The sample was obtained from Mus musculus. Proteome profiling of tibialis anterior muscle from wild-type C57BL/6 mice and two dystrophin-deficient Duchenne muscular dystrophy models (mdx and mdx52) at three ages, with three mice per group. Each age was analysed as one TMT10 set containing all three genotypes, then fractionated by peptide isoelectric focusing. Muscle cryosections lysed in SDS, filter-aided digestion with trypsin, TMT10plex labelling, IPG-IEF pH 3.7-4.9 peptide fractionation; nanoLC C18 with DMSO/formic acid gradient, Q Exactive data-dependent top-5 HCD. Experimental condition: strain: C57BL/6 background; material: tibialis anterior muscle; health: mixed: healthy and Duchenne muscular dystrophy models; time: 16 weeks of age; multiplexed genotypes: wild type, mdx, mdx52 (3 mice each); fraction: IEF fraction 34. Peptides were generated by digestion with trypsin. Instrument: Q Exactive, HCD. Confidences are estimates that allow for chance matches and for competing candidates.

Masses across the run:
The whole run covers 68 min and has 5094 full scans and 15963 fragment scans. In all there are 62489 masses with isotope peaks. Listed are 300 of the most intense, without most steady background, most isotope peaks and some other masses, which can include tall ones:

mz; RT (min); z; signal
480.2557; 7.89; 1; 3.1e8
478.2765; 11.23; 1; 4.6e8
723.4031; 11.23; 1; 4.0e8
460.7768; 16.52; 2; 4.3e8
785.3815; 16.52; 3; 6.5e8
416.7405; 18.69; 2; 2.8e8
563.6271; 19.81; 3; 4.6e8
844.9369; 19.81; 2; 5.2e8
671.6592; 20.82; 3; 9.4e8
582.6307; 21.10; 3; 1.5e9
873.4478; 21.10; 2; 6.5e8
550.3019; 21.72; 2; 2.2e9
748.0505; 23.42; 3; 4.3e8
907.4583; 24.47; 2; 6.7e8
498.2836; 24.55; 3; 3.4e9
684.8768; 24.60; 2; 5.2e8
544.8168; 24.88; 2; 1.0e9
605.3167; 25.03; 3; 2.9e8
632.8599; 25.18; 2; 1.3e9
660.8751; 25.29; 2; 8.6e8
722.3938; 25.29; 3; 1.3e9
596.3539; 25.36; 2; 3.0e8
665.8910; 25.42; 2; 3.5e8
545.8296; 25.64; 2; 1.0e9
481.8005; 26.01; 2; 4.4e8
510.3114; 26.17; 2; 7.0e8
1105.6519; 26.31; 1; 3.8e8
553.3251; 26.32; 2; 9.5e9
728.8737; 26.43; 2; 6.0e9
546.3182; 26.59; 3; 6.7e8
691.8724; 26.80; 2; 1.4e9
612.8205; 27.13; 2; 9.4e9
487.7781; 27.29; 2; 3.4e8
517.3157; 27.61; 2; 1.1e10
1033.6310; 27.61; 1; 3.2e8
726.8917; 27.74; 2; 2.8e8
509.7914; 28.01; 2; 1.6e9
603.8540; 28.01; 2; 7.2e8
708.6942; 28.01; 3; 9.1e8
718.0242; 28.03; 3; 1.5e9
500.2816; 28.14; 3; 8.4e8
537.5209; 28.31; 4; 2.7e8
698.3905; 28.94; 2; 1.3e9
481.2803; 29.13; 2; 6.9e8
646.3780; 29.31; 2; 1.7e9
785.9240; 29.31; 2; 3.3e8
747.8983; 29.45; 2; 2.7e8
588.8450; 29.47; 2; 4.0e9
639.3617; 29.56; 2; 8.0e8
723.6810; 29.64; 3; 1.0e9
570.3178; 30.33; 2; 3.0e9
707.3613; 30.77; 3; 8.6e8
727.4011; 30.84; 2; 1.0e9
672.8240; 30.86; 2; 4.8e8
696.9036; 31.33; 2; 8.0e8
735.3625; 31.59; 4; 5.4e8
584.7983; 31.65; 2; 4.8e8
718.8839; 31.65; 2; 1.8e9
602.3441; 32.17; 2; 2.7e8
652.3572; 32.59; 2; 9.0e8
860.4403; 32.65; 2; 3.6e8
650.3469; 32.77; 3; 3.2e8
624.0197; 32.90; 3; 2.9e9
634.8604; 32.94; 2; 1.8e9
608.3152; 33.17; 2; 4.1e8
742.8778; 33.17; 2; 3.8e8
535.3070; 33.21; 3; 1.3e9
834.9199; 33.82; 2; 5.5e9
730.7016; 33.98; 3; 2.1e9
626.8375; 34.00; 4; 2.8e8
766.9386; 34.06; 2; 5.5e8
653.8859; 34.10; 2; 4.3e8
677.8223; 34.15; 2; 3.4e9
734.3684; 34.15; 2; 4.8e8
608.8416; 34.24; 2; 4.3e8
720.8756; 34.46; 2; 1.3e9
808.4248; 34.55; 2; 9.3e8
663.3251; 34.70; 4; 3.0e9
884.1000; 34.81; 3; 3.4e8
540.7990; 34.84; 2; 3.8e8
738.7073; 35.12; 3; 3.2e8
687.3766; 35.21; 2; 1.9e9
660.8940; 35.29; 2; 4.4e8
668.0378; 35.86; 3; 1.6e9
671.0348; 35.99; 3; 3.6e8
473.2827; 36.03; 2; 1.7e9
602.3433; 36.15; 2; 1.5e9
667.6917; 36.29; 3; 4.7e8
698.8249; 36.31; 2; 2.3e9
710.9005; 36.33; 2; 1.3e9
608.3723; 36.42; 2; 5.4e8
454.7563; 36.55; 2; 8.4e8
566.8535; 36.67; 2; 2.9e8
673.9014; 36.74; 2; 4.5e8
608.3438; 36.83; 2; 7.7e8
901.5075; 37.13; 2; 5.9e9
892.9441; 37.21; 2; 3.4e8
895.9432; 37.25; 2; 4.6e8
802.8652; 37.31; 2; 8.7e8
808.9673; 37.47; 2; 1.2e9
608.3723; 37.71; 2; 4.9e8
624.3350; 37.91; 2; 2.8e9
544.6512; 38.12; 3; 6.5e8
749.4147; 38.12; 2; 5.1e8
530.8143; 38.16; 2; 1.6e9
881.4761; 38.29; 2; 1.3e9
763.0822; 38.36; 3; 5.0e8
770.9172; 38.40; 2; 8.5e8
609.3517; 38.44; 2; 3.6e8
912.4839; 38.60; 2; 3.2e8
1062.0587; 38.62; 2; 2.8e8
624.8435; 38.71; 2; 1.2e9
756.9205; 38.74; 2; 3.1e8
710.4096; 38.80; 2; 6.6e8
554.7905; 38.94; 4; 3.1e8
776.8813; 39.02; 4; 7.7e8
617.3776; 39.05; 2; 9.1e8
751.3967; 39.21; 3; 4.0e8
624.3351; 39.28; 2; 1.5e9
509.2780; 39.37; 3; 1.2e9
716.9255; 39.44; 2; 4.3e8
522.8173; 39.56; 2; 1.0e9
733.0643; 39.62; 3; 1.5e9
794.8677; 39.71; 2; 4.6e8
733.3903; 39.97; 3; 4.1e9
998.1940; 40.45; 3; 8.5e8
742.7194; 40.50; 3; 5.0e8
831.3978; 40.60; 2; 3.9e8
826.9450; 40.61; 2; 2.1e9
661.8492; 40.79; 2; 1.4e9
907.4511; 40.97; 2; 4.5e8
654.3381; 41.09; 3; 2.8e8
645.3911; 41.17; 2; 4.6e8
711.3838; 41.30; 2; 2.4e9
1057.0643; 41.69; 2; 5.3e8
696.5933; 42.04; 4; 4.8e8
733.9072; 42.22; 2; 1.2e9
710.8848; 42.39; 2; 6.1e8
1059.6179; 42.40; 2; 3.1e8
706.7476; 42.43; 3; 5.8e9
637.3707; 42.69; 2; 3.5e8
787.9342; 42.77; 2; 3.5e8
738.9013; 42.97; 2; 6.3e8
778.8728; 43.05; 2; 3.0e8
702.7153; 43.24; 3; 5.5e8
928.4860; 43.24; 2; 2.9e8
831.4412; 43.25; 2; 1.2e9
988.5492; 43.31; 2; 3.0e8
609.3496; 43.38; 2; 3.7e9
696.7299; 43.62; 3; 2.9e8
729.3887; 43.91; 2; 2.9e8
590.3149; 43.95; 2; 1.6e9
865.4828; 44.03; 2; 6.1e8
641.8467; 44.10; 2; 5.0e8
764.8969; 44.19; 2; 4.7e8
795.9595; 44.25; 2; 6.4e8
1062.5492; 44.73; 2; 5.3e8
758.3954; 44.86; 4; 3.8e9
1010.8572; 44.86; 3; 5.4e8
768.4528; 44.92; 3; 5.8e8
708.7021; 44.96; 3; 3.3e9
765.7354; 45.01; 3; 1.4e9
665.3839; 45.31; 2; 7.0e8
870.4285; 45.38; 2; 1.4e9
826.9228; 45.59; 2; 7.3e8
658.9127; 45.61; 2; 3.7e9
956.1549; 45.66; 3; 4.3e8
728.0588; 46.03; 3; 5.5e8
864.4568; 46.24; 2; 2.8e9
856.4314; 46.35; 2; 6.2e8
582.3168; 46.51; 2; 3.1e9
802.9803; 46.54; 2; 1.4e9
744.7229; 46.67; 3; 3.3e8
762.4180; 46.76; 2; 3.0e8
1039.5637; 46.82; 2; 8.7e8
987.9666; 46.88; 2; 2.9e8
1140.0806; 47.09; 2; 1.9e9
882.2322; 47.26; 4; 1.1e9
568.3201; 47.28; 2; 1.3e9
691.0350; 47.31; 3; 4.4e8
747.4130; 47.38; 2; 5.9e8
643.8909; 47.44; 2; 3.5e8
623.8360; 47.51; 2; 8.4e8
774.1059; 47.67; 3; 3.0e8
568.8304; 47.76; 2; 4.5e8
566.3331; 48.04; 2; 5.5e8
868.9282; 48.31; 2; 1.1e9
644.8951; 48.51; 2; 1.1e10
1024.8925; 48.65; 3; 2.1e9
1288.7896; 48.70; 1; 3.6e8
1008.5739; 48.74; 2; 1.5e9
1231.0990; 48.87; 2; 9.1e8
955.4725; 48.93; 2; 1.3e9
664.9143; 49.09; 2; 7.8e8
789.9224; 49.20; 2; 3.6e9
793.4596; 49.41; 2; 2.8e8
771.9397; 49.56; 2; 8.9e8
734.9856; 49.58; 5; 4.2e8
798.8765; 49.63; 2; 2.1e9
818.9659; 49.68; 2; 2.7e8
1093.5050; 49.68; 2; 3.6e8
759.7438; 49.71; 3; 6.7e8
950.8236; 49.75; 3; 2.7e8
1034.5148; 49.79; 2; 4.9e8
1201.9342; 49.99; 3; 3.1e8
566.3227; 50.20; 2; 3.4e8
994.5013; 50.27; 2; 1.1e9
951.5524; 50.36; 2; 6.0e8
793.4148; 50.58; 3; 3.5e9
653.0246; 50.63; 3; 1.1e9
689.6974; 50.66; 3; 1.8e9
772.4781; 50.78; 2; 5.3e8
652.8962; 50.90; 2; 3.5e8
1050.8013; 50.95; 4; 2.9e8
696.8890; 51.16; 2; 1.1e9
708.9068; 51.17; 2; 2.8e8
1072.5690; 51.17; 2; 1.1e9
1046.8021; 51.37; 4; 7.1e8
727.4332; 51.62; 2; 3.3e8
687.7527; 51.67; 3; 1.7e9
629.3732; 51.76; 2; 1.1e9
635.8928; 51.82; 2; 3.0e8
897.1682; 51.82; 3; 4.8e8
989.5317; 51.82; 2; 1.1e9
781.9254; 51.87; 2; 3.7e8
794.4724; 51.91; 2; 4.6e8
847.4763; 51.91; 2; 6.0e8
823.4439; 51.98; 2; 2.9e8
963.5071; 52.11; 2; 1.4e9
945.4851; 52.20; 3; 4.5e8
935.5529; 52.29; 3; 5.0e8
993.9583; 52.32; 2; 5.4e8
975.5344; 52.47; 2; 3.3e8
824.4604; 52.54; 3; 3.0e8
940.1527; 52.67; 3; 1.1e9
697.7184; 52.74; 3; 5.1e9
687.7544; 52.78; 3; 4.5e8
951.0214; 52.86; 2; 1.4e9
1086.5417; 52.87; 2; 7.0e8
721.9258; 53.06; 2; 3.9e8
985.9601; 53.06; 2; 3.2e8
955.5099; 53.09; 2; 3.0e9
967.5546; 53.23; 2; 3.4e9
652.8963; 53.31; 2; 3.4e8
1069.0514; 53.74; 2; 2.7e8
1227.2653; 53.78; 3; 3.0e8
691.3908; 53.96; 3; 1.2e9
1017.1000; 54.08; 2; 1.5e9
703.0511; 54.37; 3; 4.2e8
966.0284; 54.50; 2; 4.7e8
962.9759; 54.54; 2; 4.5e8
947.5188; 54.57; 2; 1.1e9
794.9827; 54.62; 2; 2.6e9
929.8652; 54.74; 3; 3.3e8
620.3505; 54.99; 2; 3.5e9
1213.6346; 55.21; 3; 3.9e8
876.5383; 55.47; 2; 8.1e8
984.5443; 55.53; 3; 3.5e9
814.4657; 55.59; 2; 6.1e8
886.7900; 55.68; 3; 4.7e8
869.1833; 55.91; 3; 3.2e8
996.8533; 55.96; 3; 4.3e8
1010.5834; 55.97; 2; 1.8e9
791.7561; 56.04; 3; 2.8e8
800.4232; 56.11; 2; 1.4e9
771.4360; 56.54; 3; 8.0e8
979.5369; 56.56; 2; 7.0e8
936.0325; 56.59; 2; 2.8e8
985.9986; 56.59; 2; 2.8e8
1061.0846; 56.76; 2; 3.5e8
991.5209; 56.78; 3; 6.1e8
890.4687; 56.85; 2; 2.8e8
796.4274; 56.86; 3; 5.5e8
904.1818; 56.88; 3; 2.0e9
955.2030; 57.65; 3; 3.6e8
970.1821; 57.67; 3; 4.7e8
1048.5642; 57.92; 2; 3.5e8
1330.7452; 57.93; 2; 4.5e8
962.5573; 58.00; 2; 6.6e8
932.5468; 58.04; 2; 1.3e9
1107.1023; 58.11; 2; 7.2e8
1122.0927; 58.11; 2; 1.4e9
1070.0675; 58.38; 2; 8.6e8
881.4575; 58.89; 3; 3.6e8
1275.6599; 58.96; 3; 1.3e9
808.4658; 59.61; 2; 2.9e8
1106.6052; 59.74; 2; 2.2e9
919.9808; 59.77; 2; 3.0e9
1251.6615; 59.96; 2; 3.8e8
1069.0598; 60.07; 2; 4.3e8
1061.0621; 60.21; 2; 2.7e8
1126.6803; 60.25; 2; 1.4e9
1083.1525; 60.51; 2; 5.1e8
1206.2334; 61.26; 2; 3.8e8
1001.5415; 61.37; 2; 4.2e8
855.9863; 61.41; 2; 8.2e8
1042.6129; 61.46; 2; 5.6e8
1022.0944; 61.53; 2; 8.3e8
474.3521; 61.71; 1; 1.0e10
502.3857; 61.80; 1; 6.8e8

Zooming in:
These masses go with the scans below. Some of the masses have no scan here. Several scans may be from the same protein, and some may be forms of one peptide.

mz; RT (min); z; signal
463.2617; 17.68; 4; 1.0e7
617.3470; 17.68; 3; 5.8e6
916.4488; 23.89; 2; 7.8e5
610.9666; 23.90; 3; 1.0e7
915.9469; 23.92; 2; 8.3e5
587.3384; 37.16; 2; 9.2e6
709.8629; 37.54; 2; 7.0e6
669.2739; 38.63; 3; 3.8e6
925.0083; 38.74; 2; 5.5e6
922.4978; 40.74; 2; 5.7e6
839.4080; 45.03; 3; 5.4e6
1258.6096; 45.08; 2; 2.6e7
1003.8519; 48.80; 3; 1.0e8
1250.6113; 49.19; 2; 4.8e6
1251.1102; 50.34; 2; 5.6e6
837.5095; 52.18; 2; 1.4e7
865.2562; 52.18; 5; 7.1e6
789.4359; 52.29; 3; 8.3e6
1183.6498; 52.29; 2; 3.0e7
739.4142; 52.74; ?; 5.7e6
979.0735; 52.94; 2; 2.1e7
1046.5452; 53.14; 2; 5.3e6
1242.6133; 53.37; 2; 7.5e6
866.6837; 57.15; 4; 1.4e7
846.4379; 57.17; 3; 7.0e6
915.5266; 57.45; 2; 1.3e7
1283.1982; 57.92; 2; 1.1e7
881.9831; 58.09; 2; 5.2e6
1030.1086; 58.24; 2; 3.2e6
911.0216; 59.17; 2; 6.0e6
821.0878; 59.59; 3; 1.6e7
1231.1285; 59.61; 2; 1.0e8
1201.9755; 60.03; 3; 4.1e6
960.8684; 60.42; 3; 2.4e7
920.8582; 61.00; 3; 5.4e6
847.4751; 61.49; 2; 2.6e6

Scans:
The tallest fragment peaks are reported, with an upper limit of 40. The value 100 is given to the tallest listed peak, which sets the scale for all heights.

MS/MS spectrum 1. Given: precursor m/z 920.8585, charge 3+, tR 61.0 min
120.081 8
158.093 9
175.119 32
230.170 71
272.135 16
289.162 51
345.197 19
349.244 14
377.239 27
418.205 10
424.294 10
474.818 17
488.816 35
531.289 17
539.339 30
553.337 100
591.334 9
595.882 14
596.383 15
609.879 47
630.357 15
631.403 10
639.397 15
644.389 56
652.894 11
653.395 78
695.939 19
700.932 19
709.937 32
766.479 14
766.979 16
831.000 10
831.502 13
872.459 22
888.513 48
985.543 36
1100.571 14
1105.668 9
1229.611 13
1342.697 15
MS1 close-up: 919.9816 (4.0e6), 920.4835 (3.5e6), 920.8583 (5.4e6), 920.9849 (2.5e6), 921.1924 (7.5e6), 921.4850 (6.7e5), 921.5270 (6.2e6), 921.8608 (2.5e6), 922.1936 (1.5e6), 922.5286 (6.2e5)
Fragment annotation: y1 175.119; y2 289.162; y3 418.205; y4 531.289; y5 630.357; y7 872.459; y8 985.543; y9 1100.571; y10 1229.611; y11 1342.697; b1 377.239; b3^2 424.294; b4^2 488.816; b5 1105.668; b5^2 553.337; b6^2 609.879; b7^2 653.395; b8^2 709.937; b9^2 766.479; b10^2 831.000; b11^2 888.513; y1-NH3 158.093; y2-NH3 272.135; b7-H2O^2 644.389; b8-H2O^2 700.932; a1 349.244; imm F 120.081; whole tag 230.170; b9^2 isotope 766.979; b10^2 isotope 831.502
Sequences that fit:
1. (+229.16)-FLK(+229.16)EEISLLEDLNQVIENR - 0.99
Protein: Sarcalumenin (Srl, Q7TQ48)

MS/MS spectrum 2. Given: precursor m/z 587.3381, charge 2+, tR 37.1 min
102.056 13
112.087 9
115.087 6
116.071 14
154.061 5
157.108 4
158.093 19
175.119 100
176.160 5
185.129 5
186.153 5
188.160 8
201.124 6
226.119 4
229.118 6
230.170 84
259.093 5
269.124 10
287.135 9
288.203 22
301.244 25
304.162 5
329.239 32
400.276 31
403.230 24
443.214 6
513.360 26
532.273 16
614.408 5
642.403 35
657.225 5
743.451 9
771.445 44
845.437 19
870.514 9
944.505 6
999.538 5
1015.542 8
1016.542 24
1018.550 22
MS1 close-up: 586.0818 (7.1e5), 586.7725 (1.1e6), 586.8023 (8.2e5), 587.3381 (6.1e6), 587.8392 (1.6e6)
Fragment annotation: y1 175.119; y2 304.162; y3 403.230; y4 532.273; y7 845.437; b1 329.239; b2 400.276; b3 513.360; b4 642.403; b5 771.445; b6 870.514; y1-H2O 157.108; y1-NH3 158.093; y2-NH3 287.135; a1 301.244; a4 614.408; a5 743.451; int AL 185.129; int EV-CO 201.124; int EV 229.118; int EE 259.093; int ALEE 443.214; imm E 102.056; imm R-NH3 112.087; whole tag 230.170
Sequences that fit:
1. (+229.16)-VALEEVER - 0.99
Protein: Plectin (Plec, Q9QXS1)

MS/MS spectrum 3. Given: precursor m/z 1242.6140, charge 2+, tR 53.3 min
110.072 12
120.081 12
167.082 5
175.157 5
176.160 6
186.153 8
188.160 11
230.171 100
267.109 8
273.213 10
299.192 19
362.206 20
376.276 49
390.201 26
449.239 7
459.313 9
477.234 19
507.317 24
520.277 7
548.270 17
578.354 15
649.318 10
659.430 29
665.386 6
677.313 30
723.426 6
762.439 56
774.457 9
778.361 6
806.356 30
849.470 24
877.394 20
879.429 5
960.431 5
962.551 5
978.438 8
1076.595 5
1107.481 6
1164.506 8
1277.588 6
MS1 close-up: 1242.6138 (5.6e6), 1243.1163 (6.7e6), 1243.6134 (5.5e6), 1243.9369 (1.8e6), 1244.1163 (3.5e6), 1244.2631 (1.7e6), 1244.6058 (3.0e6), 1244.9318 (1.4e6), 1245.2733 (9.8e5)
Fragment annotation: y1 376.276; y2 507.317; y3 578.354; y4 665.386; y5 762.439; y6 849.470; y7 962.551; y8 1076.595; b1 390.201; b2 477.234; b3 548.270; b4 677.313; b5 806.356; b6 877.394; b7 978.438; b8 1107.481; b9 1164.506; b10 1277.588; b7-H2O 960.431; a1 362.206; a2 449.239; a3 520.277; a4 649.318; a5 778.361; whole tag 230.171
Sequences that fit:
1. (+229.16)-C(+57.02)SAEEATEGLMNLSPSAMK(+229.16) - 0.99
Protein: Phosphorylase b kinase regulatory subunit alpha, skeletal muscle isoform (Phka1, P18826)

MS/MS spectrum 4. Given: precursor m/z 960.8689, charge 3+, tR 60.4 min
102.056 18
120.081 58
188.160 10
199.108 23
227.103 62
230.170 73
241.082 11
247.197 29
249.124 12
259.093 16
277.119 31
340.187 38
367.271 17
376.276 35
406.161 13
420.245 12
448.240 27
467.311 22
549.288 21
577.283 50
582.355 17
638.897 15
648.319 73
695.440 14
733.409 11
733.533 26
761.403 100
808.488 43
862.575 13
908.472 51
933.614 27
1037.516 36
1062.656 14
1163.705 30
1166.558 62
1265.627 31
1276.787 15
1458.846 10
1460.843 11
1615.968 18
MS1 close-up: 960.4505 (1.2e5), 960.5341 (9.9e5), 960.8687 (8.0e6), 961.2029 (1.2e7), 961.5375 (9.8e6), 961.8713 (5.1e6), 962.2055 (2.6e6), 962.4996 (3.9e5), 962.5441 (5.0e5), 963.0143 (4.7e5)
Fragment annotation: y1 376.276; y2 733.533; y2^2 367.271; y3 862.575; y4 933.614; y4^2 467.311; y5 1062.656; y6 1163.705; y6^2 582.355; y7 1276.787; y7^2 638.897; y8^2 695.440; y10 1615.968; y10^2 808.488; b1 448.240; b2 577.283; b3 648.319; b4 761.403; b5 908.472; b6 1037.516; b7 1166.558; b8 1265.627; a1 420.245; a2 549.288; a4 733.409; int PE-CO 199.108; int PE 227.103; int EE-H2O 241.082; int FE-CO 249.124; int EE 259.093; int FE 277.119; int PEL 340.187; int FEE 406.161; imm E 102.056; imm F 120.081; whole tag 230.170
Sequences that fit:
1. (+229.16)-W(+31.99)EALFEEVPELLTEAEK(+229.16)K(+229.16) - 0.90
Protein: Bifunctional purine biosynthesis protein ATIC (Atic, Q9CWJ9)

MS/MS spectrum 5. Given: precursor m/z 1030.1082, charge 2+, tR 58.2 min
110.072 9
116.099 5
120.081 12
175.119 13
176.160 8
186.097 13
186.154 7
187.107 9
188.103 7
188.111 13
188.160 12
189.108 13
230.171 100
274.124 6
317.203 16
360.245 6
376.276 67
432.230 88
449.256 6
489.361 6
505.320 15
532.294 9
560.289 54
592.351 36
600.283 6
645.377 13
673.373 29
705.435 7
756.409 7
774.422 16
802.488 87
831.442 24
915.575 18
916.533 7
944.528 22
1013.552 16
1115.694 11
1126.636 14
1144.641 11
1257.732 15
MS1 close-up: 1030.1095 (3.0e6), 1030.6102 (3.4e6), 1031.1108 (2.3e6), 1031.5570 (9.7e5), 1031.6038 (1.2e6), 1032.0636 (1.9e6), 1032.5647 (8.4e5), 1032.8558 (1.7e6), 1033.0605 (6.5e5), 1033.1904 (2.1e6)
Fragment annotation: y1 376.276; y2 505.320; y3 592.351; y4 705.435; y5 802.488; y6 915.575; y8 1115.694; b1 317.203; b2 432.230; b3 560.289; b4 673.373; b5 774.422; b6 831.442; b7 944.528; b9 1144.641; b10 1257.732; b5-H2O 756.409; b8-H2O 1013.552; b9-H2O 1126.636; a3 532.294; a4 645.377; a7 916.533; whole tag 230.171
Sequences that fit:
1. (+229.16)-SDQLTGLSLLPLSEK(+229.16) - 0.99
Protein: Plectin (Plec, Q9QXS1)

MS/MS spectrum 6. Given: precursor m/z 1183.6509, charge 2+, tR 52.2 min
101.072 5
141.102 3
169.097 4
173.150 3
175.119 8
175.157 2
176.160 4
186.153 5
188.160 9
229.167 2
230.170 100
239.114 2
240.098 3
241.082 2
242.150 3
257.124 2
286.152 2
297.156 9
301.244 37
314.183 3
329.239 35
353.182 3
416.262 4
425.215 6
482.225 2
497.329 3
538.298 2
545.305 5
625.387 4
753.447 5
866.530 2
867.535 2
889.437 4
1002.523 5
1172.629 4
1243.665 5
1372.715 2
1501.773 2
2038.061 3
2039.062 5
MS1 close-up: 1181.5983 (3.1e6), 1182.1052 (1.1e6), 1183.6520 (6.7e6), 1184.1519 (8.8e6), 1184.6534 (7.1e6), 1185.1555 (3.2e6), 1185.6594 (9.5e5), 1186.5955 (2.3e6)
Fragment annotation: y1 175.119; y3 416.262; y4 545.305; y7 889.437; y8 1002.523; y10 1172.629; y11 1243.665; y12 1372.715; y18 2038.061; b1 329.239; b3 497.329; b4 625.387; b5 753.447; b6 866.530; y2-NH3 286.152; a1 301.244; int PA-CO 141.102; int PA 169.097; int QL 242.150; int QQ 257.124; int PAQ 297.156; int PAQQ 425.215; int PAQQL 538.298; imm Q 101.072; whole tag 230.170; b6 isotope 867.535; y18 isotope 2039.062
Sequences that fit:
1. (+229.16)-VPAQQLQEAGILSQEELQR - 0.99
Protein: Plectin (Plec, Q9QXS1)

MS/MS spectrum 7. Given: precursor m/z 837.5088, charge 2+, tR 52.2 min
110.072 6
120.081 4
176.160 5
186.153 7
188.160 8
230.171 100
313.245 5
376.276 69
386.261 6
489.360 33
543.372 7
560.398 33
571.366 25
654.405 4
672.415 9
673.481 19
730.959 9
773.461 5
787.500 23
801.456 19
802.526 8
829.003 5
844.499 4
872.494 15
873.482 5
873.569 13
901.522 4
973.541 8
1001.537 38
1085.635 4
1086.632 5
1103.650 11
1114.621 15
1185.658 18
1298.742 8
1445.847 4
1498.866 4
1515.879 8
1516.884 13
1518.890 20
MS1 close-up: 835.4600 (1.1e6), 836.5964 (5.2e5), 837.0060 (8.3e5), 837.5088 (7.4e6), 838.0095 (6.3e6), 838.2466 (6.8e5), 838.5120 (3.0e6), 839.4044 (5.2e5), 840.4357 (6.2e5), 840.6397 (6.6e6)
Fragment annotation: y1 376.276; y2 489.360; y3 560.398; y4 673.481; y5 802.526; y6 873.569; y8 1103.650; b2 571.366; b3 672.415; b4 801.456; b5 872.494; b6 1001.537; b7 1114.621; b8 1185.658; b9 1298.742; y8-H2O 1085.635; y8-NH3 1086.632; b3-H2O 654.405; a2 543.372; a4 773.461; a5 844.499; a6 973.541; p-NH3^2 829.003; whole tag 230.171
Sequences that fit:
1. (+229.16)-LK(+100.02)TEAEIALK(+229.16) - 0.90
Protein: Plectin (Plec, Q9QXS1)

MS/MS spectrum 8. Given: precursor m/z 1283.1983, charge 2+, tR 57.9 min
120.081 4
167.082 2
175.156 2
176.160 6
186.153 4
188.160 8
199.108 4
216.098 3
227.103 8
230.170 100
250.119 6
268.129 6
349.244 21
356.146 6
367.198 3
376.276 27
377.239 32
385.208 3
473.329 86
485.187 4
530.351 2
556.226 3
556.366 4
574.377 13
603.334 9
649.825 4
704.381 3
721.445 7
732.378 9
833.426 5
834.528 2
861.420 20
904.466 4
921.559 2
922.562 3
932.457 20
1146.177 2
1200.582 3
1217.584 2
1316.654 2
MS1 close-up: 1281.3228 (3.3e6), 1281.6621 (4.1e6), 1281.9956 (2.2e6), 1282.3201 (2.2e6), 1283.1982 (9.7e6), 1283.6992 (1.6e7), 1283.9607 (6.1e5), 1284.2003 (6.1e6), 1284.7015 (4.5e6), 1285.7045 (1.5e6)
Fragment annotation: y1 376.276; y2 473.329; y3 574.377; y4 721.445; y5 834.528; y6 921.559; b1 377.239; b3 603.334; b4 732.378; b5 861.420; b6 932.457; b9 1217.584; b10 1316.654; y3-H2O 556.366; a1 349.244; a4 704.381; a5 833.426; a6 904.466; int TP 199.108; int SQ 216.098; int PE 227.103; int PEE 356.146; int PSTV 385.208; int PEEE 485.187; int PEEEA 556.226; imm F 120.081; whole tag 230.170; y6 isotope 922.562
Sequences that fit:
1. (+229.16)-FPEEEAPSTVLSQSLFTPK(+229.16) - 0.99
Protein: Dolichyl-diphosphooligosaccharide--protein glycosyltransferase subunit 2 (Rpn2, Q9DBG6)

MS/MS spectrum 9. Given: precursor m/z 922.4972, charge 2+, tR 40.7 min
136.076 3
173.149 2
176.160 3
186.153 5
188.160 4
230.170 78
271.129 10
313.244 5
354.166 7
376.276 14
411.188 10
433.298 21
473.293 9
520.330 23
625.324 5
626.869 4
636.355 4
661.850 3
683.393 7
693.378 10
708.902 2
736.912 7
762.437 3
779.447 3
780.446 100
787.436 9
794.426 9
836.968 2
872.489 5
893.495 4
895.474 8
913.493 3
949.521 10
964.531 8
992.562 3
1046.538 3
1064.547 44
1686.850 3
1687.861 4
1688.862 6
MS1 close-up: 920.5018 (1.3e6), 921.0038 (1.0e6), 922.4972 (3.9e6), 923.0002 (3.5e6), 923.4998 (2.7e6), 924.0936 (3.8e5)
Fragment annotation: y1 376.276; y2 433.298; y3 520.330; y4 683.393; y5 780.446; y6 895.474; b6 949.521; b7 1064.547; y5-H2O 762.437; b7-H2O 1046.538; p-H2O^2 913.493; imm Y 136.076; whole tag 230.170
Sequences that fit:
1. (+229.16)-AVTGYK(+100.02)DPYSGK(+229.16) - 0.80
Protein: Plectin (Plec, Q9QXS1), if the peptide is right

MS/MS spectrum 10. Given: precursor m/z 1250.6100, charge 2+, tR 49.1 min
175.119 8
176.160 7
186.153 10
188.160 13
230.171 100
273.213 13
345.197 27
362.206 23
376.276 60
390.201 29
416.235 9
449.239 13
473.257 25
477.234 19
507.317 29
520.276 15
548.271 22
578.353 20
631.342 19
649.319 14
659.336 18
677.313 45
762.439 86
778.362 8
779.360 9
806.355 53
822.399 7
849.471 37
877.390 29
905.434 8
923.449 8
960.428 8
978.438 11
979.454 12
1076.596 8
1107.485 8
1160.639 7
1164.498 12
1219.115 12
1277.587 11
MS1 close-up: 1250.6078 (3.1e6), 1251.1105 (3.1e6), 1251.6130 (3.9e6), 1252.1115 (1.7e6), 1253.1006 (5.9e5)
Compared with scan 3, this peptide measures about 15.99 Da heavier. The peaks in common include scan 3's b9, b10, y1, y2, y3, y5, y6 and y8.
Fragment annotation: y1 376.276; y2 507.317; y3 578.353; y5 762.439; y6 849.471; y8 1076.596; b1 390.201; b2 477.234; b3 548.271; b4 677.313; b5 806.355; b6 877.390; b7 978.438; b8 1107.485; b9 1164.498; b10 1277.587; b7-H2O 960.428; a1 362.206; a2 449.239; a3 520.276; a4 649.319; a5 778.362; whole tag 230.171
Sequences that fit:
1. (+229.16)-C(+57.02)SAEEATEGLM(+15.99)NLSPSAMK(+229.16) - 0.99
Protein: Phosphorylase b kinase regulatory subunit alpha, skeletal muscle isoform (Phka1, P18826)

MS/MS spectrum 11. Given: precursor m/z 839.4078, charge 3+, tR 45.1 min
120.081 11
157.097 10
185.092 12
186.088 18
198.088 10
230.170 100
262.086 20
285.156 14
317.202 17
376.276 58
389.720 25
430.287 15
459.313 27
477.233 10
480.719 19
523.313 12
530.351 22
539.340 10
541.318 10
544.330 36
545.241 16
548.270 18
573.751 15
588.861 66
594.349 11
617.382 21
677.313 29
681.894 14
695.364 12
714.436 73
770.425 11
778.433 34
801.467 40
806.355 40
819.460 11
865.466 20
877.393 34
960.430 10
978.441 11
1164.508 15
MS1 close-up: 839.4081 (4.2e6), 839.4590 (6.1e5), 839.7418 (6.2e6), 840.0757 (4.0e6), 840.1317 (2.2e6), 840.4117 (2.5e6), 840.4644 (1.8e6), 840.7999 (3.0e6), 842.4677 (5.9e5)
Relative to scan 10, this peptide measures about 16.00 Da heavier. The peaks in common include scan 10's b2, b3, b4, b5, b6, b7, b9 and y1. Shifted by that mass: scan 10's y2 to 523.313, y3 to 594.349, y5 to 778.433, y6 to 865.466.
Fragment annotation: y1 376.276; y2 523.313; y3 594.349; y5 778.433; y5^2 389.720; y6 865.466; b2 477.233; b3 548.270; b4 677.313; b5 806.355; b6 877.393; b7 978.441; b9 1164.508; y2-CH4SO 459.313; y3-CH4SO 530.351; y4-CH4SO 617.382; y5-CH4SO 714.436; y6-CH4SO 801.467; b7-H2O 960.430; whole tag 230.170
Sequences that fit:
1. (+229.16)-C(+57.02)SAEEATEGLM(+15.99)NLSPSAM(+15.99)K(+229.16) - 0.98
Protein: Phosphorylase b kinase regulatory subunit alpha, skeletal muscle isoform (Phka1, P18826)

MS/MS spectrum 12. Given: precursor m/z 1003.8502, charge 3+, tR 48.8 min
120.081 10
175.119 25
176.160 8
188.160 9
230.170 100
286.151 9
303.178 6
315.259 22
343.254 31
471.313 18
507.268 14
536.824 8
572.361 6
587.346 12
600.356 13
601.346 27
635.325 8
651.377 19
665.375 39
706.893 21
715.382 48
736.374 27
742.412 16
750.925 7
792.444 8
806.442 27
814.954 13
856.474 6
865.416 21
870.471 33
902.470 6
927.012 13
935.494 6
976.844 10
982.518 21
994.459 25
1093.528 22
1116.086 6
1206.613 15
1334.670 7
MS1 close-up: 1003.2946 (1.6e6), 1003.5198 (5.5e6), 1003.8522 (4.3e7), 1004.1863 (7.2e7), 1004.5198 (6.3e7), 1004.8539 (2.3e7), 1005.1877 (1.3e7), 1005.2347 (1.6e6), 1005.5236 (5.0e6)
Fragment annotation: y1 175.119; y2 303.178; y4 507.268; y5 635.325; y6 736.374; y7 865.416; y8 994.459; y9 1093.528; y10 1206.613; y11 1334.670; b1 343.254; b2 471.313; b3 600.356; b4 715.382; b5^2 536.824; b6^2 601.346; b7^2 665.375; b11^2 902.470; y2-NH3 286.151; a1 315.259; a3 572.361; p-CH4SO^3 982.518; imm F 120.081; whole tag 230.170
Sequences that fit:
1. (+229.16)-LQEDK(+229.16)EQM(+15.99)AQQLVEETQGFQR - 0.99
Protein: Plectin (Plec, Q9QXS1)

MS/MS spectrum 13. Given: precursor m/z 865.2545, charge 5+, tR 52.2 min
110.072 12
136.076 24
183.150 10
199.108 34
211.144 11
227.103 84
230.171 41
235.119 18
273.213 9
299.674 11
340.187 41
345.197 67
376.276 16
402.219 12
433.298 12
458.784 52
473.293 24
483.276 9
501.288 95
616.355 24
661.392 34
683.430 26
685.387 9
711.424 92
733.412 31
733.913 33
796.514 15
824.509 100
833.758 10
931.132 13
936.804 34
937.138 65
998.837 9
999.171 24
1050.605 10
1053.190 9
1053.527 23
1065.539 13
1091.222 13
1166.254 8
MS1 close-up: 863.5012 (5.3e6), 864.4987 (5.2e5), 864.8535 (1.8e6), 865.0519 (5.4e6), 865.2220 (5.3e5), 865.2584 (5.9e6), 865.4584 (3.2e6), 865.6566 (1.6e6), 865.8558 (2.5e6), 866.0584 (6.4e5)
Fragment annotation: y1 376.276; y2 433.298; y4 661.392; y6^2 458.784; y9^2 616.355; y11^2 733.412; y19^3 833.758; y22^3 936.804; y24^3 998.837; y25^3 1053.190; y28^3 1166.254; b1 345.197; b2 402.219; b3 501.288; b5 711.424; b6 824.509; b8 1050.605; b3-H2O 483.276; a3 473.293; a5 683.430; a6 796.514; int PL-CO 183.150; int PE-CO 199.108; int PL 211.144; int PE 227.103; int PH 235.119; int LPE 340.187; imm H 110.072; imm Y 136.076; whole tag 230.171; y11^2 isotope 733.913; y22^3 isotope 937.138; y24^3 isotope 999.171; y25^3 isotope 1053.527
Sequences that fit:
1. (+229.16)-N(+0.98)GVPLLPELYSVPPDRVDEEYQNPHTVDRVPMGK(+229.16) picked at isotope +2 - 0.80
Protein: Phosphorylase b kinase regulatory subunit alpha, skeletal muscle isoform (Phka1, P18826), if the peptide is right

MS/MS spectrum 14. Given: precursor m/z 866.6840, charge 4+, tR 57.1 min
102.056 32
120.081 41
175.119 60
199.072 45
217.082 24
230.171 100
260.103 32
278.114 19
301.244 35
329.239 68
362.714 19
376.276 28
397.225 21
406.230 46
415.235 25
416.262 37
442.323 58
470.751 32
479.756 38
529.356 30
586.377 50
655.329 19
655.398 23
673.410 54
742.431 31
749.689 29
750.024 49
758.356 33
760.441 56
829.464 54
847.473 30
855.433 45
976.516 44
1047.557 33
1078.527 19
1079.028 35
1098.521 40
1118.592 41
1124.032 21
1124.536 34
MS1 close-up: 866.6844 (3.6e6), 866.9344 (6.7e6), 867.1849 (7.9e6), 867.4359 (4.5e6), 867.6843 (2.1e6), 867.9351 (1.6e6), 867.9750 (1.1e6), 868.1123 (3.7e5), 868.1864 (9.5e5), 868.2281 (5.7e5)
Fragment annotation: y1 175.119; y4 416.262; y20^2 1124.032; b1 329.239; b2 442.323; b3 529.356; b4 586.377; b5 673.410; b6 760.441; b7 847.473; b8 976.516; b9 1047.557; b10 1118.592; b5-H2O 655.398; b6-H2O 742.431; b7-H2O 829.464; a1 301.244; int SE-H2O 199.072; int SE 217.082; imm E 102.056; imm F 120.081; whole tag 230.171; y20^2 isotope 1124.536
Sequences that fit:
1. (+229.16)-VLSGSSSEAAVPSVC(+57.02)FLVPPPNQEAQEAVAR with a potassium ion in place of a proton (+37.956 Da); the site is not settled - 0.40
Protein: Plectin (Plec, Q9QXS1), if the peptide is right

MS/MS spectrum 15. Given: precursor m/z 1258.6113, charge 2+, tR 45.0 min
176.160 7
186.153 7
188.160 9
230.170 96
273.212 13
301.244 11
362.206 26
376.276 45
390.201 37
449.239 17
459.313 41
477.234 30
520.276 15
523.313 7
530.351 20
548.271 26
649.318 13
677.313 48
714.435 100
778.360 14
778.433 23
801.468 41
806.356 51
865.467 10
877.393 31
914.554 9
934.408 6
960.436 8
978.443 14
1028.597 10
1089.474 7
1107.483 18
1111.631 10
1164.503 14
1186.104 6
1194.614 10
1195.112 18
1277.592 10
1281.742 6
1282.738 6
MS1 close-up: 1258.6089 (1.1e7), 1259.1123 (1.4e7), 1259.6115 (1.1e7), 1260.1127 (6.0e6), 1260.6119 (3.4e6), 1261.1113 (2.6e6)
Same neutral mass as scan 11, in a different charge state and at about the same time. The peaks in common include scan 11's b5, b6, b7, b9, y1, y2, y5 and y6.
Fragment annotation: y1 376.276; y2 523.313; y5 778.433; y6 865.467; b1 390.201; b2 477.234; b3 548.271; b4 677.313; b5 806.356; b6 877.393; b7 978.443; b8 1107.483; b9 1164.503; b10 1277.592; y2-CH4SO 459.313; y3-CH4SO 530.351; y5-CH4SO 714.435; y6-CH4SO 801.468; y7-CH4SO 914.554; y8-CH4SO 1028.597; b7-H2O 960.436; b8-H2O 1089.474; a1 362.206; a2 449.239; a3 520.276; a4 649.318; a5 778.360; whole tag 230.170
Sequences that fit:
1. (+229.16)-C(+57.02)SAEEATEGLM(+15.99)NLSPSAM(+15.99)K(+229.16) - 0.99
Protein: Phosphorylase b kinase regulatory subunit alpha, skeletal muscle isoform (Phka1, P18826)

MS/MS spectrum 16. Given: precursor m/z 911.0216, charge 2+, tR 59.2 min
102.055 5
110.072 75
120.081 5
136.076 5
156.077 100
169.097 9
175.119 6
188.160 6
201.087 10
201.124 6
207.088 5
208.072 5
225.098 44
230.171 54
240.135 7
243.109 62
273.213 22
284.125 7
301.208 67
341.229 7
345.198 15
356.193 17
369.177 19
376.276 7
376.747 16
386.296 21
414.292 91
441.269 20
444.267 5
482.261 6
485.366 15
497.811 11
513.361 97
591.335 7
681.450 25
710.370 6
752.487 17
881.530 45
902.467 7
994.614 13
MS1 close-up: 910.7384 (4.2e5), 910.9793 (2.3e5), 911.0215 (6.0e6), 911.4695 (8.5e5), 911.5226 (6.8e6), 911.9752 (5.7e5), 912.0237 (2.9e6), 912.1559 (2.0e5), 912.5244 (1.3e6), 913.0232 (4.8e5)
Fragment annotation: y1 156.077; y2 243.109; y3 356.193; b1 301.208; b2 414.292; b3 513.361; b5 681.450; b6 752.487; b7 881.530; b8 994.614; y2-H2O 225.098; a1 273.213; a2 386.296; a3 485.366; int PA 169.097; int AE 201.087; int IS 201.124; int PAA 240.135; int PAAE 369.177; int PAAEL 482.261; imm E 102.055; imm H 110.072; whole tag 230.171
Sequences that fit:
1. (+229.16)-ALVPAAELLDSGVISH - 0.99
Protein: Plectin (Plec, Q9QXS1)

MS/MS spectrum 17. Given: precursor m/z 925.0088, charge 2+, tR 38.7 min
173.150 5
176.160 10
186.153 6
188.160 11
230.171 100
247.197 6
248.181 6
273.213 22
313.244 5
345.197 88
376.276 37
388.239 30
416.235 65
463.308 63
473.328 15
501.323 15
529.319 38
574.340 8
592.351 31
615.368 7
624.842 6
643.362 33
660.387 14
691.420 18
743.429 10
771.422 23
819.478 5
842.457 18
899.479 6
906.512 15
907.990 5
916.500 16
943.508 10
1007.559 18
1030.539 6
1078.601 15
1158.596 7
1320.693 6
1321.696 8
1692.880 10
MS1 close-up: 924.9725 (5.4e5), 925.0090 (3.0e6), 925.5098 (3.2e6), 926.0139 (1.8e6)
Fragment annotation: y1 376.276; y2 463.308; y3 592.351; y4 691.420; y5 819.478; y6 906.512; y7 1007.559; y8 1078.601; y10 1320.693; b1 345.197; b2 416.235; b3 529.319; b4 643.362; b5 771.422; b6 842.457; b7 943.508; b8 1030.539; b9 1158.596; y3-H2O 574.340; a2 388.239; a3 501.323; a4 615.368; a5 743.429; p-NH3^2 916.500; whole tag 230.171; y10 isotope 1321.696
Sequences that fit:
1. (+229.16)-DALNQATSQVESK(+229.16) - 0.99
Protein: Ribosome-binding protein 1 (Rrbp1, Q99PL5)

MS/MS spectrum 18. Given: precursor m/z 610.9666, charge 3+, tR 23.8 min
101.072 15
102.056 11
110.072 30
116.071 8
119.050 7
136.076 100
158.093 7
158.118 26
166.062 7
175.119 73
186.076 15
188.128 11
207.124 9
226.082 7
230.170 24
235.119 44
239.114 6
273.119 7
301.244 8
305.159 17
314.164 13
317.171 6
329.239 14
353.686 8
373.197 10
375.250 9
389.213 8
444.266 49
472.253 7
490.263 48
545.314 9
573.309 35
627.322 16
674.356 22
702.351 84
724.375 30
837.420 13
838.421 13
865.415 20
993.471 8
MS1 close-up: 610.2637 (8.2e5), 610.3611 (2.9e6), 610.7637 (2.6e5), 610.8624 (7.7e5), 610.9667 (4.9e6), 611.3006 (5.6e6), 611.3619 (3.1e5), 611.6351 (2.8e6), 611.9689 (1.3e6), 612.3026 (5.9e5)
Fragment annotation: y1 175.119; y3 389.213; y4 490.263; y5 627.322; y5^2 314.164; y6 724.375; y7 838.421; b1 329.239; b2 444.266; b3 573.309; b4 702.351; b5 865.415; b6 993.471; y1-NH3 158.093; y2-NH3 273.119; y4-H2O 472.253; y5-H2O^2 305.159; y6-H2O^2 353.686; a1 301.244; a3 545.314; a4 674.356; a5 837.420; int PH-CO 207.124; int PH 235.119; int HT 239.114; imm Q 101.072; imm E 102.056; imm H 110.072; imm Y 136.076; whole tag 230.170
Sequences that fit:
1. (+229.16)-VDEEYQNPHTVDR - 0.99
Protein: Phosphorylase b kinase regulatory subunit alpha, skeletal muscle isoform (Phka1, P18826)

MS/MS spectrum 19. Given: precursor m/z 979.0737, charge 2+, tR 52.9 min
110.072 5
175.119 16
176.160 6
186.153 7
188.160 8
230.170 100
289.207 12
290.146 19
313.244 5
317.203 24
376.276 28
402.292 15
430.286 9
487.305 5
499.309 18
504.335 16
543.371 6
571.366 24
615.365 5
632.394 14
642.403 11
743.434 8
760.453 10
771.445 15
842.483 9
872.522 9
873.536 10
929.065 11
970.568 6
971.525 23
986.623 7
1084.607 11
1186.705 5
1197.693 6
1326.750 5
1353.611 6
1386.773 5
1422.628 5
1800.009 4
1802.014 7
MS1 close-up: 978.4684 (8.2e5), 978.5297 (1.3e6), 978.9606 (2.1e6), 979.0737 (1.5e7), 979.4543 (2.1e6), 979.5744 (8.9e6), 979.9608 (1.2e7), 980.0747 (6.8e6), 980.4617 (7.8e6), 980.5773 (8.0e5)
Fragment annotation: y1 376.276; y2 504.335; y3 632.394; y4 760.453; y5 873.536; y6 986.623; y8 1186.705; y10 1386.773; b2 571.366; b3 642.403; b4 771.445; b5 842.483; b6 971.525; b7 1084.607; b8 1197.693; y2-NH3 487.305; y3-NH3 615.365; a2 543.371; p-NH3^2 970.568; whole tag 230.170
Sequences that fit:
1. (+229.16)-LK(+100.02)AEAELLQQQK(+229.16) - 0.90
Protein: Plectin (Plec, Q9QXS1)

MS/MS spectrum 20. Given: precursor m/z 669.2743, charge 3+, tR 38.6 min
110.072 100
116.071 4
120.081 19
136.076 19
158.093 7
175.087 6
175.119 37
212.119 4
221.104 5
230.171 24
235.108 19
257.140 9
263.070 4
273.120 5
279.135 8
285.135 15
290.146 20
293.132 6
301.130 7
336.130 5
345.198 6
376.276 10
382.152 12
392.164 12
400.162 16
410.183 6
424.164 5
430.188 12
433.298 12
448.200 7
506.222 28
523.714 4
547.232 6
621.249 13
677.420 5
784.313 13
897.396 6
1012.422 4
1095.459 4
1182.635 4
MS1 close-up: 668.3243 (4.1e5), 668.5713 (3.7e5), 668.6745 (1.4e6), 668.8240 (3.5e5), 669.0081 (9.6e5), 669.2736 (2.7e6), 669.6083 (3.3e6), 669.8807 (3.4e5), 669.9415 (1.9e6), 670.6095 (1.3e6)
Fragment annotation: y1 175.119; y2 290.146; y4 506.222; y5 621.249; y6 784.313; y7 897.396; y8 1012.422; b3 400.162; b4 547.232; y1-NH3 158.093; y2-NH3 273.120; y9-CH4SO 1095.459; b3-H2O 382.152; a2 235.108; int FH-CO 257.140; int M(+15.99)D 263.070; int FH 285.135; int YH 301.130; int HFY 448.200; imm H 110.072; imm F 120.081; imm Y 136.076
Sequences that fit:
1. DFHFYHM(+15.99)DLYDSEDR - 0.95
Protein: Fibronectin type III and SPRY domain-containing protein 2 (Fsd2, Q8BZ52)

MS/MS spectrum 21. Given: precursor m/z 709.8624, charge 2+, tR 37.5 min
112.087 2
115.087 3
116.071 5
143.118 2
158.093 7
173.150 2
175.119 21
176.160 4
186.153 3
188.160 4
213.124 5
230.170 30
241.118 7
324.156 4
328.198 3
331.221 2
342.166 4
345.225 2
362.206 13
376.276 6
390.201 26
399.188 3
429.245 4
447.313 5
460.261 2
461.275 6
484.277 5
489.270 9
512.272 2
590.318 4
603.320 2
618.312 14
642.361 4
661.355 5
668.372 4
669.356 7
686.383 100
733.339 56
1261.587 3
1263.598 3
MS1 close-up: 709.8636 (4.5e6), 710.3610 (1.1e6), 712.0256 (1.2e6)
Fragment annotation: y1 175.119; y3 345.225; y6 686.383; b1 390.201; b2 489.270; b3 618.312; b4 733.339; y1-NH3 158.093; y3-NH3 328.198; y4-NH3 429.245; y6-H2O 668.372; y6-NH3 669.356; a1 362.206; a2 461.275; a3 590.318; int PE(+14.02)-CO 213.124; int PE(+14.02) 241.118; int PE(+14.02)T-H2O 324.156; int PE(+14.02)T 342.166; int PE(+14.02)TG 399.188; int PE(+14.02)TGL 512.272; imm R-NH3 112.087; whole tag 230.170
Sequences that fit:
1. (+229.16)-C(+57.02)VEDPE(+14.02)TGLR - 0.90
Protein: Plectin (Plec, Q9QXS1)

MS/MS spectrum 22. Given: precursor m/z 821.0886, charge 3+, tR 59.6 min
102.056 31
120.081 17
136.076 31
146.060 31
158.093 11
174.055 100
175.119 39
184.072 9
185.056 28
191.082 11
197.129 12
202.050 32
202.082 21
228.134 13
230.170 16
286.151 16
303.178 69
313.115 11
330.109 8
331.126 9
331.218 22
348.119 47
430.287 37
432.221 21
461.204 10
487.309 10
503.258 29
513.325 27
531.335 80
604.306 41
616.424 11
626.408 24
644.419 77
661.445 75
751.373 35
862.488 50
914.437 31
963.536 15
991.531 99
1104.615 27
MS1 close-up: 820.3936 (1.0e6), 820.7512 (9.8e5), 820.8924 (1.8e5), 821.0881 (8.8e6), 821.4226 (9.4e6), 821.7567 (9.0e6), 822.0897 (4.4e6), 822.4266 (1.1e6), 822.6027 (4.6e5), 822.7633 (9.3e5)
Fragment annotation: y1 175.119; y2 303.178; y3 432.221; y4 503.258; y5 604.306; y6 751.373; y7 914.437; b1 331.218; b2 430.287; b3 531.335; b4 644.419; b5 862.488; b6 991.531; b7 1104.615; y1-NH3 158.093; y2-NH3 286.151; b3-H2O 513.325; b4-H2O 626.408; a4 616.424; a6 963.536; int NS-H2O 184.072; int NS 202.082; int IN 228.134; int NSE-H2O 313.115; int W(+31.99)E-H2O 330.109; int NSE 331.126; int W(+31.99)E 348.119; int IW(+31.99)E 461.204; imm E 102.056; imm F 120.081; imm Y 136.076; whole tag 230.170
Sequences that fit:
1. (+229.16)-TVTIW(+31.99)EIINSEYFTAEQR - 0.90
Protein: Plectin (Plec, Q9QXS1)

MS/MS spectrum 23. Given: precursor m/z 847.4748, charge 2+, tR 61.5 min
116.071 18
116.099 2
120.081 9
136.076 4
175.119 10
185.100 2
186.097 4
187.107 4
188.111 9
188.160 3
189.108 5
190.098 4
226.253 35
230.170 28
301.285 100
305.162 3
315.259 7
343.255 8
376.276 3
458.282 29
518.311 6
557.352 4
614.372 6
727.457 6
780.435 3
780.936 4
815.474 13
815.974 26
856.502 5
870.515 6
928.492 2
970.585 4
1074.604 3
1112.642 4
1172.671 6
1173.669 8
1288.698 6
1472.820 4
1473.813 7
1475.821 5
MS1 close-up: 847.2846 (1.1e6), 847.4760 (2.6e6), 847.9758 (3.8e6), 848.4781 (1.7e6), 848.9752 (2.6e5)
Fragment annotation: y1 175.119; b1 343.255; b2 458.282; b3 557.352; b4 614.372; b5 727.457; b6 870.515; b8 1112.642; y2-NH3 305.162; y4-CH4SO 518.311; y10-CH4SO 1172.671; a1 315.259; p-CH4SO^2 815.474; imm F 120.081; whole tag 230.170; p-CH4SO^2 isotope 815.974; y10-CH4SO isotope 1173.669
Sequences that fit:
1. (+229.16)-LDVGLE(+14.02)LEM(+15.99)LFR - 0.50
2. (+229.16)-LDVGLELE(+14.02)M(+15.99)LFR - 0.35
These differ only in where the modification sits.
Protein: Sarcalumenin (Srl, Q7TQ48)

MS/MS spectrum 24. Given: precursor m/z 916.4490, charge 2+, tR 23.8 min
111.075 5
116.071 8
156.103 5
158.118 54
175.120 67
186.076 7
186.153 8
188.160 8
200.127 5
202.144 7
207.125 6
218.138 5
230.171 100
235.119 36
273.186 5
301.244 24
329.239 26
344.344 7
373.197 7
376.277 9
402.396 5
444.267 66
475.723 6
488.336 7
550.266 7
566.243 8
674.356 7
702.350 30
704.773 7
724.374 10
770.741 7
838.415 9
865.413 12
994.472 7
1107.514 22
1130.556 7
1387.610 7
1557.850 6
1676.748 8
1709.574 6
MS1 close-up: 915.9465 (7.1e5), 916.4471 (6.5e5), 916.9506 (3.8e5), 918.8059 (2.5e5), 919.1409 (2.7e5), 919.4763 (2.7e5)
Fragment annotation: y1 175.120; y6 724.374; y7 838.415; y11 1387.610; b1 329.239; b2 444.267; b4 702.350; b5 865.413; b7 1107.514; a1 301.244; a4 674.356; int PH-CO 207.125; int PH 235.119; whole tag 230.171
Sequences that fit:
1. (+229.16)-VDEEYQNPHTVDR picked at isotope +1 - 0.99
Protein: Phosphorylase b kinase regulatory subunit alpha, skeletal muscle isoform (Phka1, P18826)

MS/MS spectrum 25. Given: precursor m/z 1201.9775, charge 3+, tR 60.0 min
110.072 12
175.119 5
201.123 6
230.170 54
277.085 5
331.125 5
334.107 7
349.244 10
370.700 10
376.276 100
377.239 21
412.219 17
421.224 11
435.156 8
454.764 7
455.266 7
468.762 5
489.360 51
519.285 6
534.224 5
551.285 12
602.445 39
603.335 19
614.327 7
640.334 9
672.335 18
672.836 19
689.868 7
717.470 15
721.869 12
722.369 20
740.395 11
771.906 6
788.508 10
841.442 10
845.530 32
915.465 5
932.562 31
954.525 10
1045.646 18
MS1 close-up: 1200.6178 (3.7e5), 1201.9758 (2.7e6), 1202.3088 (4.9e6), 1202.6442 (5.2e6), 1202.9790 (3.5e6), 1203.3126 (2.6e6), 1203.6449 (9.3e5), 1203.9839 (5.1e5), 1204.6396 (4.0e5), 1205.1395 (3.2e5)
Fragment annotation: y1 376.276; y2 489.360; y3 602.445; y4 717.470; y5 788.508; y6 845.530; y7 932.562; y8 1045.646; b1 377.239; b3 603.335; b4 740.395; b4^2 370.700; b5 841.442; b5^2 421.224; b6 954.525; b7^2 551.285; b10^2 672.335; b11^2 721.869; b5-H2O^2 412.219; b6-H2O^2 468.762; a1 349.244; int VT 201.123; int EM(+15.99) 277.085; int SGAD 331.125; int GEM(+15.99) 334.107; int TGEM(+15.99) 435.156; imm H 110.072; whole tag 230.170; b10^2 isotope 672.836; b11^2 isotope 722.369
Sequences that fit:
1. (+229.16)-FPEHTIM(+15.99)AGNVVTGEM(+15.99)VEELILSGADIIK(+229.16) - 0.99
Protein: GMP reductase 1 (Gmpr, Q9DCZ1)

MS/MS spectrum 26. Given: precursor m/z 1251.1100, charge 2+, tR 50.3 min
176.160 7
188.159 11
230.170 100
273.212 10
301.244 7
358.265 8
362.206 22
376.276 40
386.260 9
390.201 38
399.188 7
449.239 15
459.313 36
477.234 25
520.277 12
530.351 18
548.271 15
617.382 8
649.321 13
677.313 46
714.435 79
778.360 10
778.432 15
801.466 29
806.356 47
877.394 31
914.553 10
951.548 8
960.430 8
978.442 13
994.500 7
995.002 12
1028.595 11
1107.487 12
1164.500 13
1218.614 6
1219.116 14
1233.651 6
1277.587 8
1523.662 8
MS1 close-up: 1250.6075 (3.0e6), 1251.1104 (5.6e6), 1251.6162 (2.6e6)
Fragment annotation: y1 376.276; y5 778.432; b1 390.201; b2 477.234; b3 548.271; b4 677.313; b5 806.356; b6 877.394; b7 978.442; b8 1107.487; b9 1164.500; b10 1277.587; b12 1523.662; y1-H2O 358.265; y2-CH4SO 459.313; y3-CH4SO 530.351; y4-CH4SO 617.382; y5-CH4SO 714.435; y6-CH4SO 801.466; y7-CH4SO 914.553; b7-H2O 960.430; a1 362.206; a2 449.239; a3 520.277; a4 649.321; a5 778.360; whole tag 230.170
Sequences that fit:
1. (+229.16)-C(+57.02)SAEEATEGLMN(+0.98)LSPSAM(+15.99)K(+229.16) - 0.40
2. (+229.16)-C(+57.02)SAEEATEGLMNLSPSAM(+15.99)K(+229.16) picked at isotope +1 - 0.40
A deamidated peptide is hard to tell from a heavier isotope of the unmodified one.
Protein: Phosphorylase b kinase regulatory subunit alpha, skeletal muscle isoform (Phka1, P18826)

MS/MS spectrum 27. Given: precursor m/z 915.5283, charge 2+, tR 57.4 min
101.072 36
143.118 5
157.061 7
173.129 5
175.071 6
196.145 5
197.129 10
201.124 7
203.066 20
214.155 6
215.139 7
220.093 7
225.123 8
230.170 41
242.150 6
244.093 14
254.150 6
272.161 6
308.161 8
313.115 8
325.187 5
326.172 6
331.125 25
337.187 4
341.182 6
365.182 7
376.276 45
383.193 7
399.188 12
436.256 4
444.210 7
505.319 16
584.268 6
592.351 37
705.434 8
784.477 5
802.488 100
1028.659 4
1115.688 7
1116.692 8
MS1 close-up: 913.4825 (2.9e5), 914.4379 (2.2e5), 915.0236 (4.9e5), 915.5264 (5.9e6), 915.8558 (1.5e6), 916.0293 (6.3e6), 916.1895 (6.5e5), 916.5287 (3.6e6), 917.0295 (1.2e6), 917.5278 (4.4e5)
Against scan 5, this peptide measures about 229.16 Da lighter. Recurring here: scan 5's y1, y2, y3, y4, y5 and y8. Moved by the same mass: that scan's b2 to 203.066, b3 to 331.125, b4 to 444.210.
Fragment annotation: y1 376.276; y2 505.319; y3 592.351; y4 705.434; y5 802.488; y7 1028.659; y8 1115.688; b2 203.066; b3 331.125; b4 444.210; y5-H2O 784.477; b3-H2O 313.115; b6-H2O 584.268; a2 175.071; int LS-CO 173.129; int LT-H2O 197.129; int LS 201.124; int QL-CO 214.155; int LT 215.139; int QL 242.150; int DQ 244.093; int LTG-H2O 254.150; int LTG 272.161; imm Q 101.072; whole tag 230.170; y8 isotope 1116.692
Sequences that fit:
1. SDQLTGLSLLPLSEK(+229.16) - 0.99
Protein: Plectin (Plec, Q9QXS1)

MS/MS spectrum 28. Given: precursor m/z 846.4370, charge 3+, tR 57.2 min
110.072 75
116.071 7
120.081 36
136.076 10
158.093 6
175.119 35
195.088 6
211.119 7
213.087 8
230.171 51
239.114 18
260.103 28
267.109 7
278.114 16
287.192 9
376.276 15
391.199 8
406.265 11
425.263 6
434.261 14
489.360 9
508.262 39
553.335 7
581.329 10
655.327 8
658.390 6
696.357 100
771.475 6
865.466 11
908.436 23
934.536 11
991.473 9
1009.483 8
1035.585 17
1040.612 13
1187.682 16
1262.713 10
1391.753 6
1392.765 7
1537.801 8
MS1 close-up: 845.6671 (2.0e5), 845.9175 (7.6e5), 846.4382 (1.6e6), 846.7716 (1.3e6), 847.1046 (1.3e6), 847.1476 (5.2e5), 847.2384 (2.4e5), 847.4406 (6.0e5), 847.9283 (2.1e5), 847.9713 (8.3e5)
Fragment annotation: y1 175.119; y5 658.390; y6 771.475; y7 934.536; y8 1035.585; y10 1262.713; y11 1391.753; b1 287.192; b2 434.261; b3 581.329; b4 696.357; b6 908.436; b7 1009.483; y1-NH3 158.093; b7-H2O 991.473; a2 406.265; a3 553.335; int TH-CO 211.119; int DP 213.087; int TH 239.114; int HE 267.109; imm H 110.072; imm F 120.081; imm Y 136.076; whole tag 230.171; y11 isotope 1392.765
Sequences that fit:
1. (+229.16)-GFFDPN(+0.98)THENLTYLQLLER - 0.98
Protein: Plectin (Plec, Q9QXS1) (or a close relative)

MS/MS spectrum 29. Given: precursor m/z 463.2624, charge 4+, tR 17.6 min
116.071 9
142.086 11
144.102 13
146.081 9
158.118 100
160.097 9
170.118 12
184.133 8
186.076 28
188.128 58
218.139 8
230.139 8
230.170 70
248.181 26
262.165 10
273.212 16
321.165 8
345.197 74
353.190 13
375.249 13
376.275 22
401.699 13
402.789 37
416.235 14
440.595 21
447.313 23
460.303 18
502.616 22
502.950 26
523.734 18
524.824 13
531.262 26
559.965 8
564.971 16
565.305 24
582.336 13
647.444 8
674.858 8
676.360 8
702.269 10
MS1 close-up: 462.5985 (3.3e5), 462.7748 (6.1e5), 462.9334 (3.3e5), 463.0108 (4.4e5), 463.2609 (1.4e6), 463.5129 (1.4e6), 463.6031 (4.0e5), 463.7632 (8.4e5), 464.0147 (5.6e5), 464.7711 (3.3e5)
Fragment annotation: y1 376.275; y2 447.313; y3^2 402.789; y4^2 460.303; y5^2 524.824; y6^2 582.336; y7^3 440.595; y9^3 502.616; b1 345.197; b2 416.235; b3 531.262; b5^2 401.699; b7^2 523.734; whole tag 230.170; y9^3 isotope 502.950
Sequences that fit:
1. (+229.16)-N(+0.98)ADRDEDK(+229.16)AK(+229.16) - 0.99
Protein: Phosphorylase b kinase regulatory subunit alpha, skeletal muscle isoform (Phka1, P18826) (or a close relative)

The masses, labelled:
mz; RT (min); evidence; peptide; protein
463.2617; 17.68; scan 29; (+229.16)-N(+0.98)ADRDEDK(+229.16)AK(+229.16); Phka1 (or a close relative)
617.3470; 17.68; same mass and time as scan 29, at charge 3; (+229.16)-N(+0.98)ADRDEDK(+229.16)AK(+229.16); Phka1 (or a close relative)
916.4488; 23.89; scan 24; (+229.16)-VDEEYQNPHTVDR picked at isotope +1; Phka1
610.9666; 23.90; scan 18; (+229.16)-VDEEYQNPHTVDR; Phka1
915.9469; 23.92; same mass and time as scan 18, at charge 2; (+229.16)-VDEEYQNPHTVDR; Phka1
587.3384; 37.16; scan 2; (+229.16)-VALEEVER; Plec
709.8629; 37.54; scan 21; (+229.16)-C(+57.02)VEDPE(+14.02)TGLR; Plec
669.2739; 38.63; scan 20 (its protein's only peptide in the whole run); DFHFYHM(+15.99)DLYDSEDR; Fsd2 (rests on one peptide)
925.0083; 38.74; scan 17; (+229.16)-DALNQATSQVESK(+229.16); Rrbp1
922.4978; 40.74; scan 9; (+229.16)-AVTGYK(+100.02)DPYSGK(+229.16) (uncertain); Plec, if the peptide is right
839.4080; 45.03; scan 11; (+229.16)-C(+57.02)SAEEATEGLM(+15.99)NLSPSAM(+15.99)K(+229.16); Phka1
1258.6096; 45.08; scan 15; (+229.16)-C(+57.02)SAEEATEGLM(+15.99)NLSPSAM(+15.99)K(+229.16); Phka1
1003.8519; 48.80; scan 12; (+229.16)-LQEDK(+229.16)EQM(+15.99)AQQLVEETQGFQR; Plec
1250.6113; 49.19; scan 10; (+229.16)-C(+57.02)SAEEATEGLM(+15.99)NLSPSAMK(+229.16); Phka1
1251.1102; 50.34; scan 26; (+229.16)-C(+57.02)SAEEATEGLMN(+0.98)LSPSAM(+15.99)K(+229.16) (uncertain); Phka1
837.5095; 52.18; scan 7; (+229.16)-LK(+100.02)TEAEIALK(+229.16); Plec
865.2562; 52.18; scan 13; (+229.16)-N(+0.98)GVPLLPELYSVPPDRVDEEYQNPHTVDRVPMGK(+229.16) picked at isotope +2 (uncertain); Phka1, if the peptide is right
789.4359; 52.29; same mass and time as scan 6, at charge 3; (+229.16)-VPAQQLQEAGILSQEELQR; Plec
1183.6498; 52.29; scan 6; (+229.16)-VPAQQLQEAGILSQEELQR; Plec
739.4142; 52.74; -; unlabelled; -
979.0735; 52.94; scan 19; (+229.16)-LK(+100.02)AEAELLQQQK(+229.16); Plec
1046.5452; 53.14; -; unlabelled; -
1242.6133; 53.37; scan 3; (+229.16)-C(+57.02)SAEEATEGLMNLSPSAMK(+229.16); Phka1
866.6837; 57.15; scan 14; (+229.16)-VLSGSSSEAAVPSVC(+57.02)FLVPPPNQEAQEAVAR plus a potassium ion in place of a proton (+37.956 Da), site not determined (only a guess); Plec, if the peptide is right
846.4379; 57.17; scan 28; (+229.16)-GFFDPN(+0.98)THENLTYLQLLER; Plec (or a close relative)
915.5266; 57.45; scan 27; SDQLTGLSLLPLSEK(+229.16); Plec
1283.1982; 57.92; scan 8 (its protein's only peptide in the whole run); (+229.16)-FPEEEAPSTVLSQSLFTPK(+229.16); Rpn2 (rests on one peptide)
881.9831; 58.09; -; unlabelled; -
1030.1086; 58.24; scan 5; (+229.16)-SDQLTGLSLLPLSEK(+229.16); Plec
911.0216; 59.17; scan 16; (+229.16)-ALVPAAELLDSGVISH; Plec
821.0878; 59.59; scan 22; (+229.16)-TVTIW(+31.99)EIINSEYFTAEQR; Plec
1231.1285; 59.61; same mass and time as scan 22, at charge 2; (+229.16)-TVTIW(+31.99)EIINSEYFTAEQR; Plec
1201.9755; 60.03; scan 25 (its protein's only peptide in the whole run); (+229.16)-FPEHTIM(+15.99)AGNVVTGEM(+15.99)VEELILSGADIIK(+229.16); Gmpr (rests on one peptide)
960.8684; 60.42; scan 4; (+229.16)-W(+31.99)EALFEEVPELLTEAEK(+229.16)K(+229.16); Atic
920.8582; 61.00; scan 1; (+229.16)-FLK(+229.16)EEISLLEDLNQVIENR; Srl
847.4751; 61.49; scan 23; (+229.16)-LDVGLE(+14.02)LEM(+15.99)LFR (site uncertain); Srl

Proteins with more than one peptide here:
- Scans 1 and 23: 2 peptides of Sarcalumenin (Srl, Q7TQ48). These scans cover residues 229-240 and 306-324 of its 472 residues.
- Scans 2, 5, 6, 7, 12, 16, 19, 21, 22, 27 and 28: 10 peptides of Plectin (Plec, Q9QXS1). These scans cover residues 1993-2002, 2151-2158, 2470-2481, 2491-2511, 2797-2815, 2996-3024, 3065-3082, 3123-3138 and 3345-3359 of its 4691 residues. 1 of the peptides could also come from a close relative. Scans 9 and 14 may belong here too.
- Scans 3, 10, 11, 15, 18, 24, 26 and 29: 3 peptides of Phosphorylase b kinase regulatory subunit alpha, skeletal muscle isoform (Phka1, P18826). These scans cover residues 64-73, 380-392 and 938-956 of its 1241 residues. 1 of the peptides could also come from a close relative. Scan 13 may belong here too.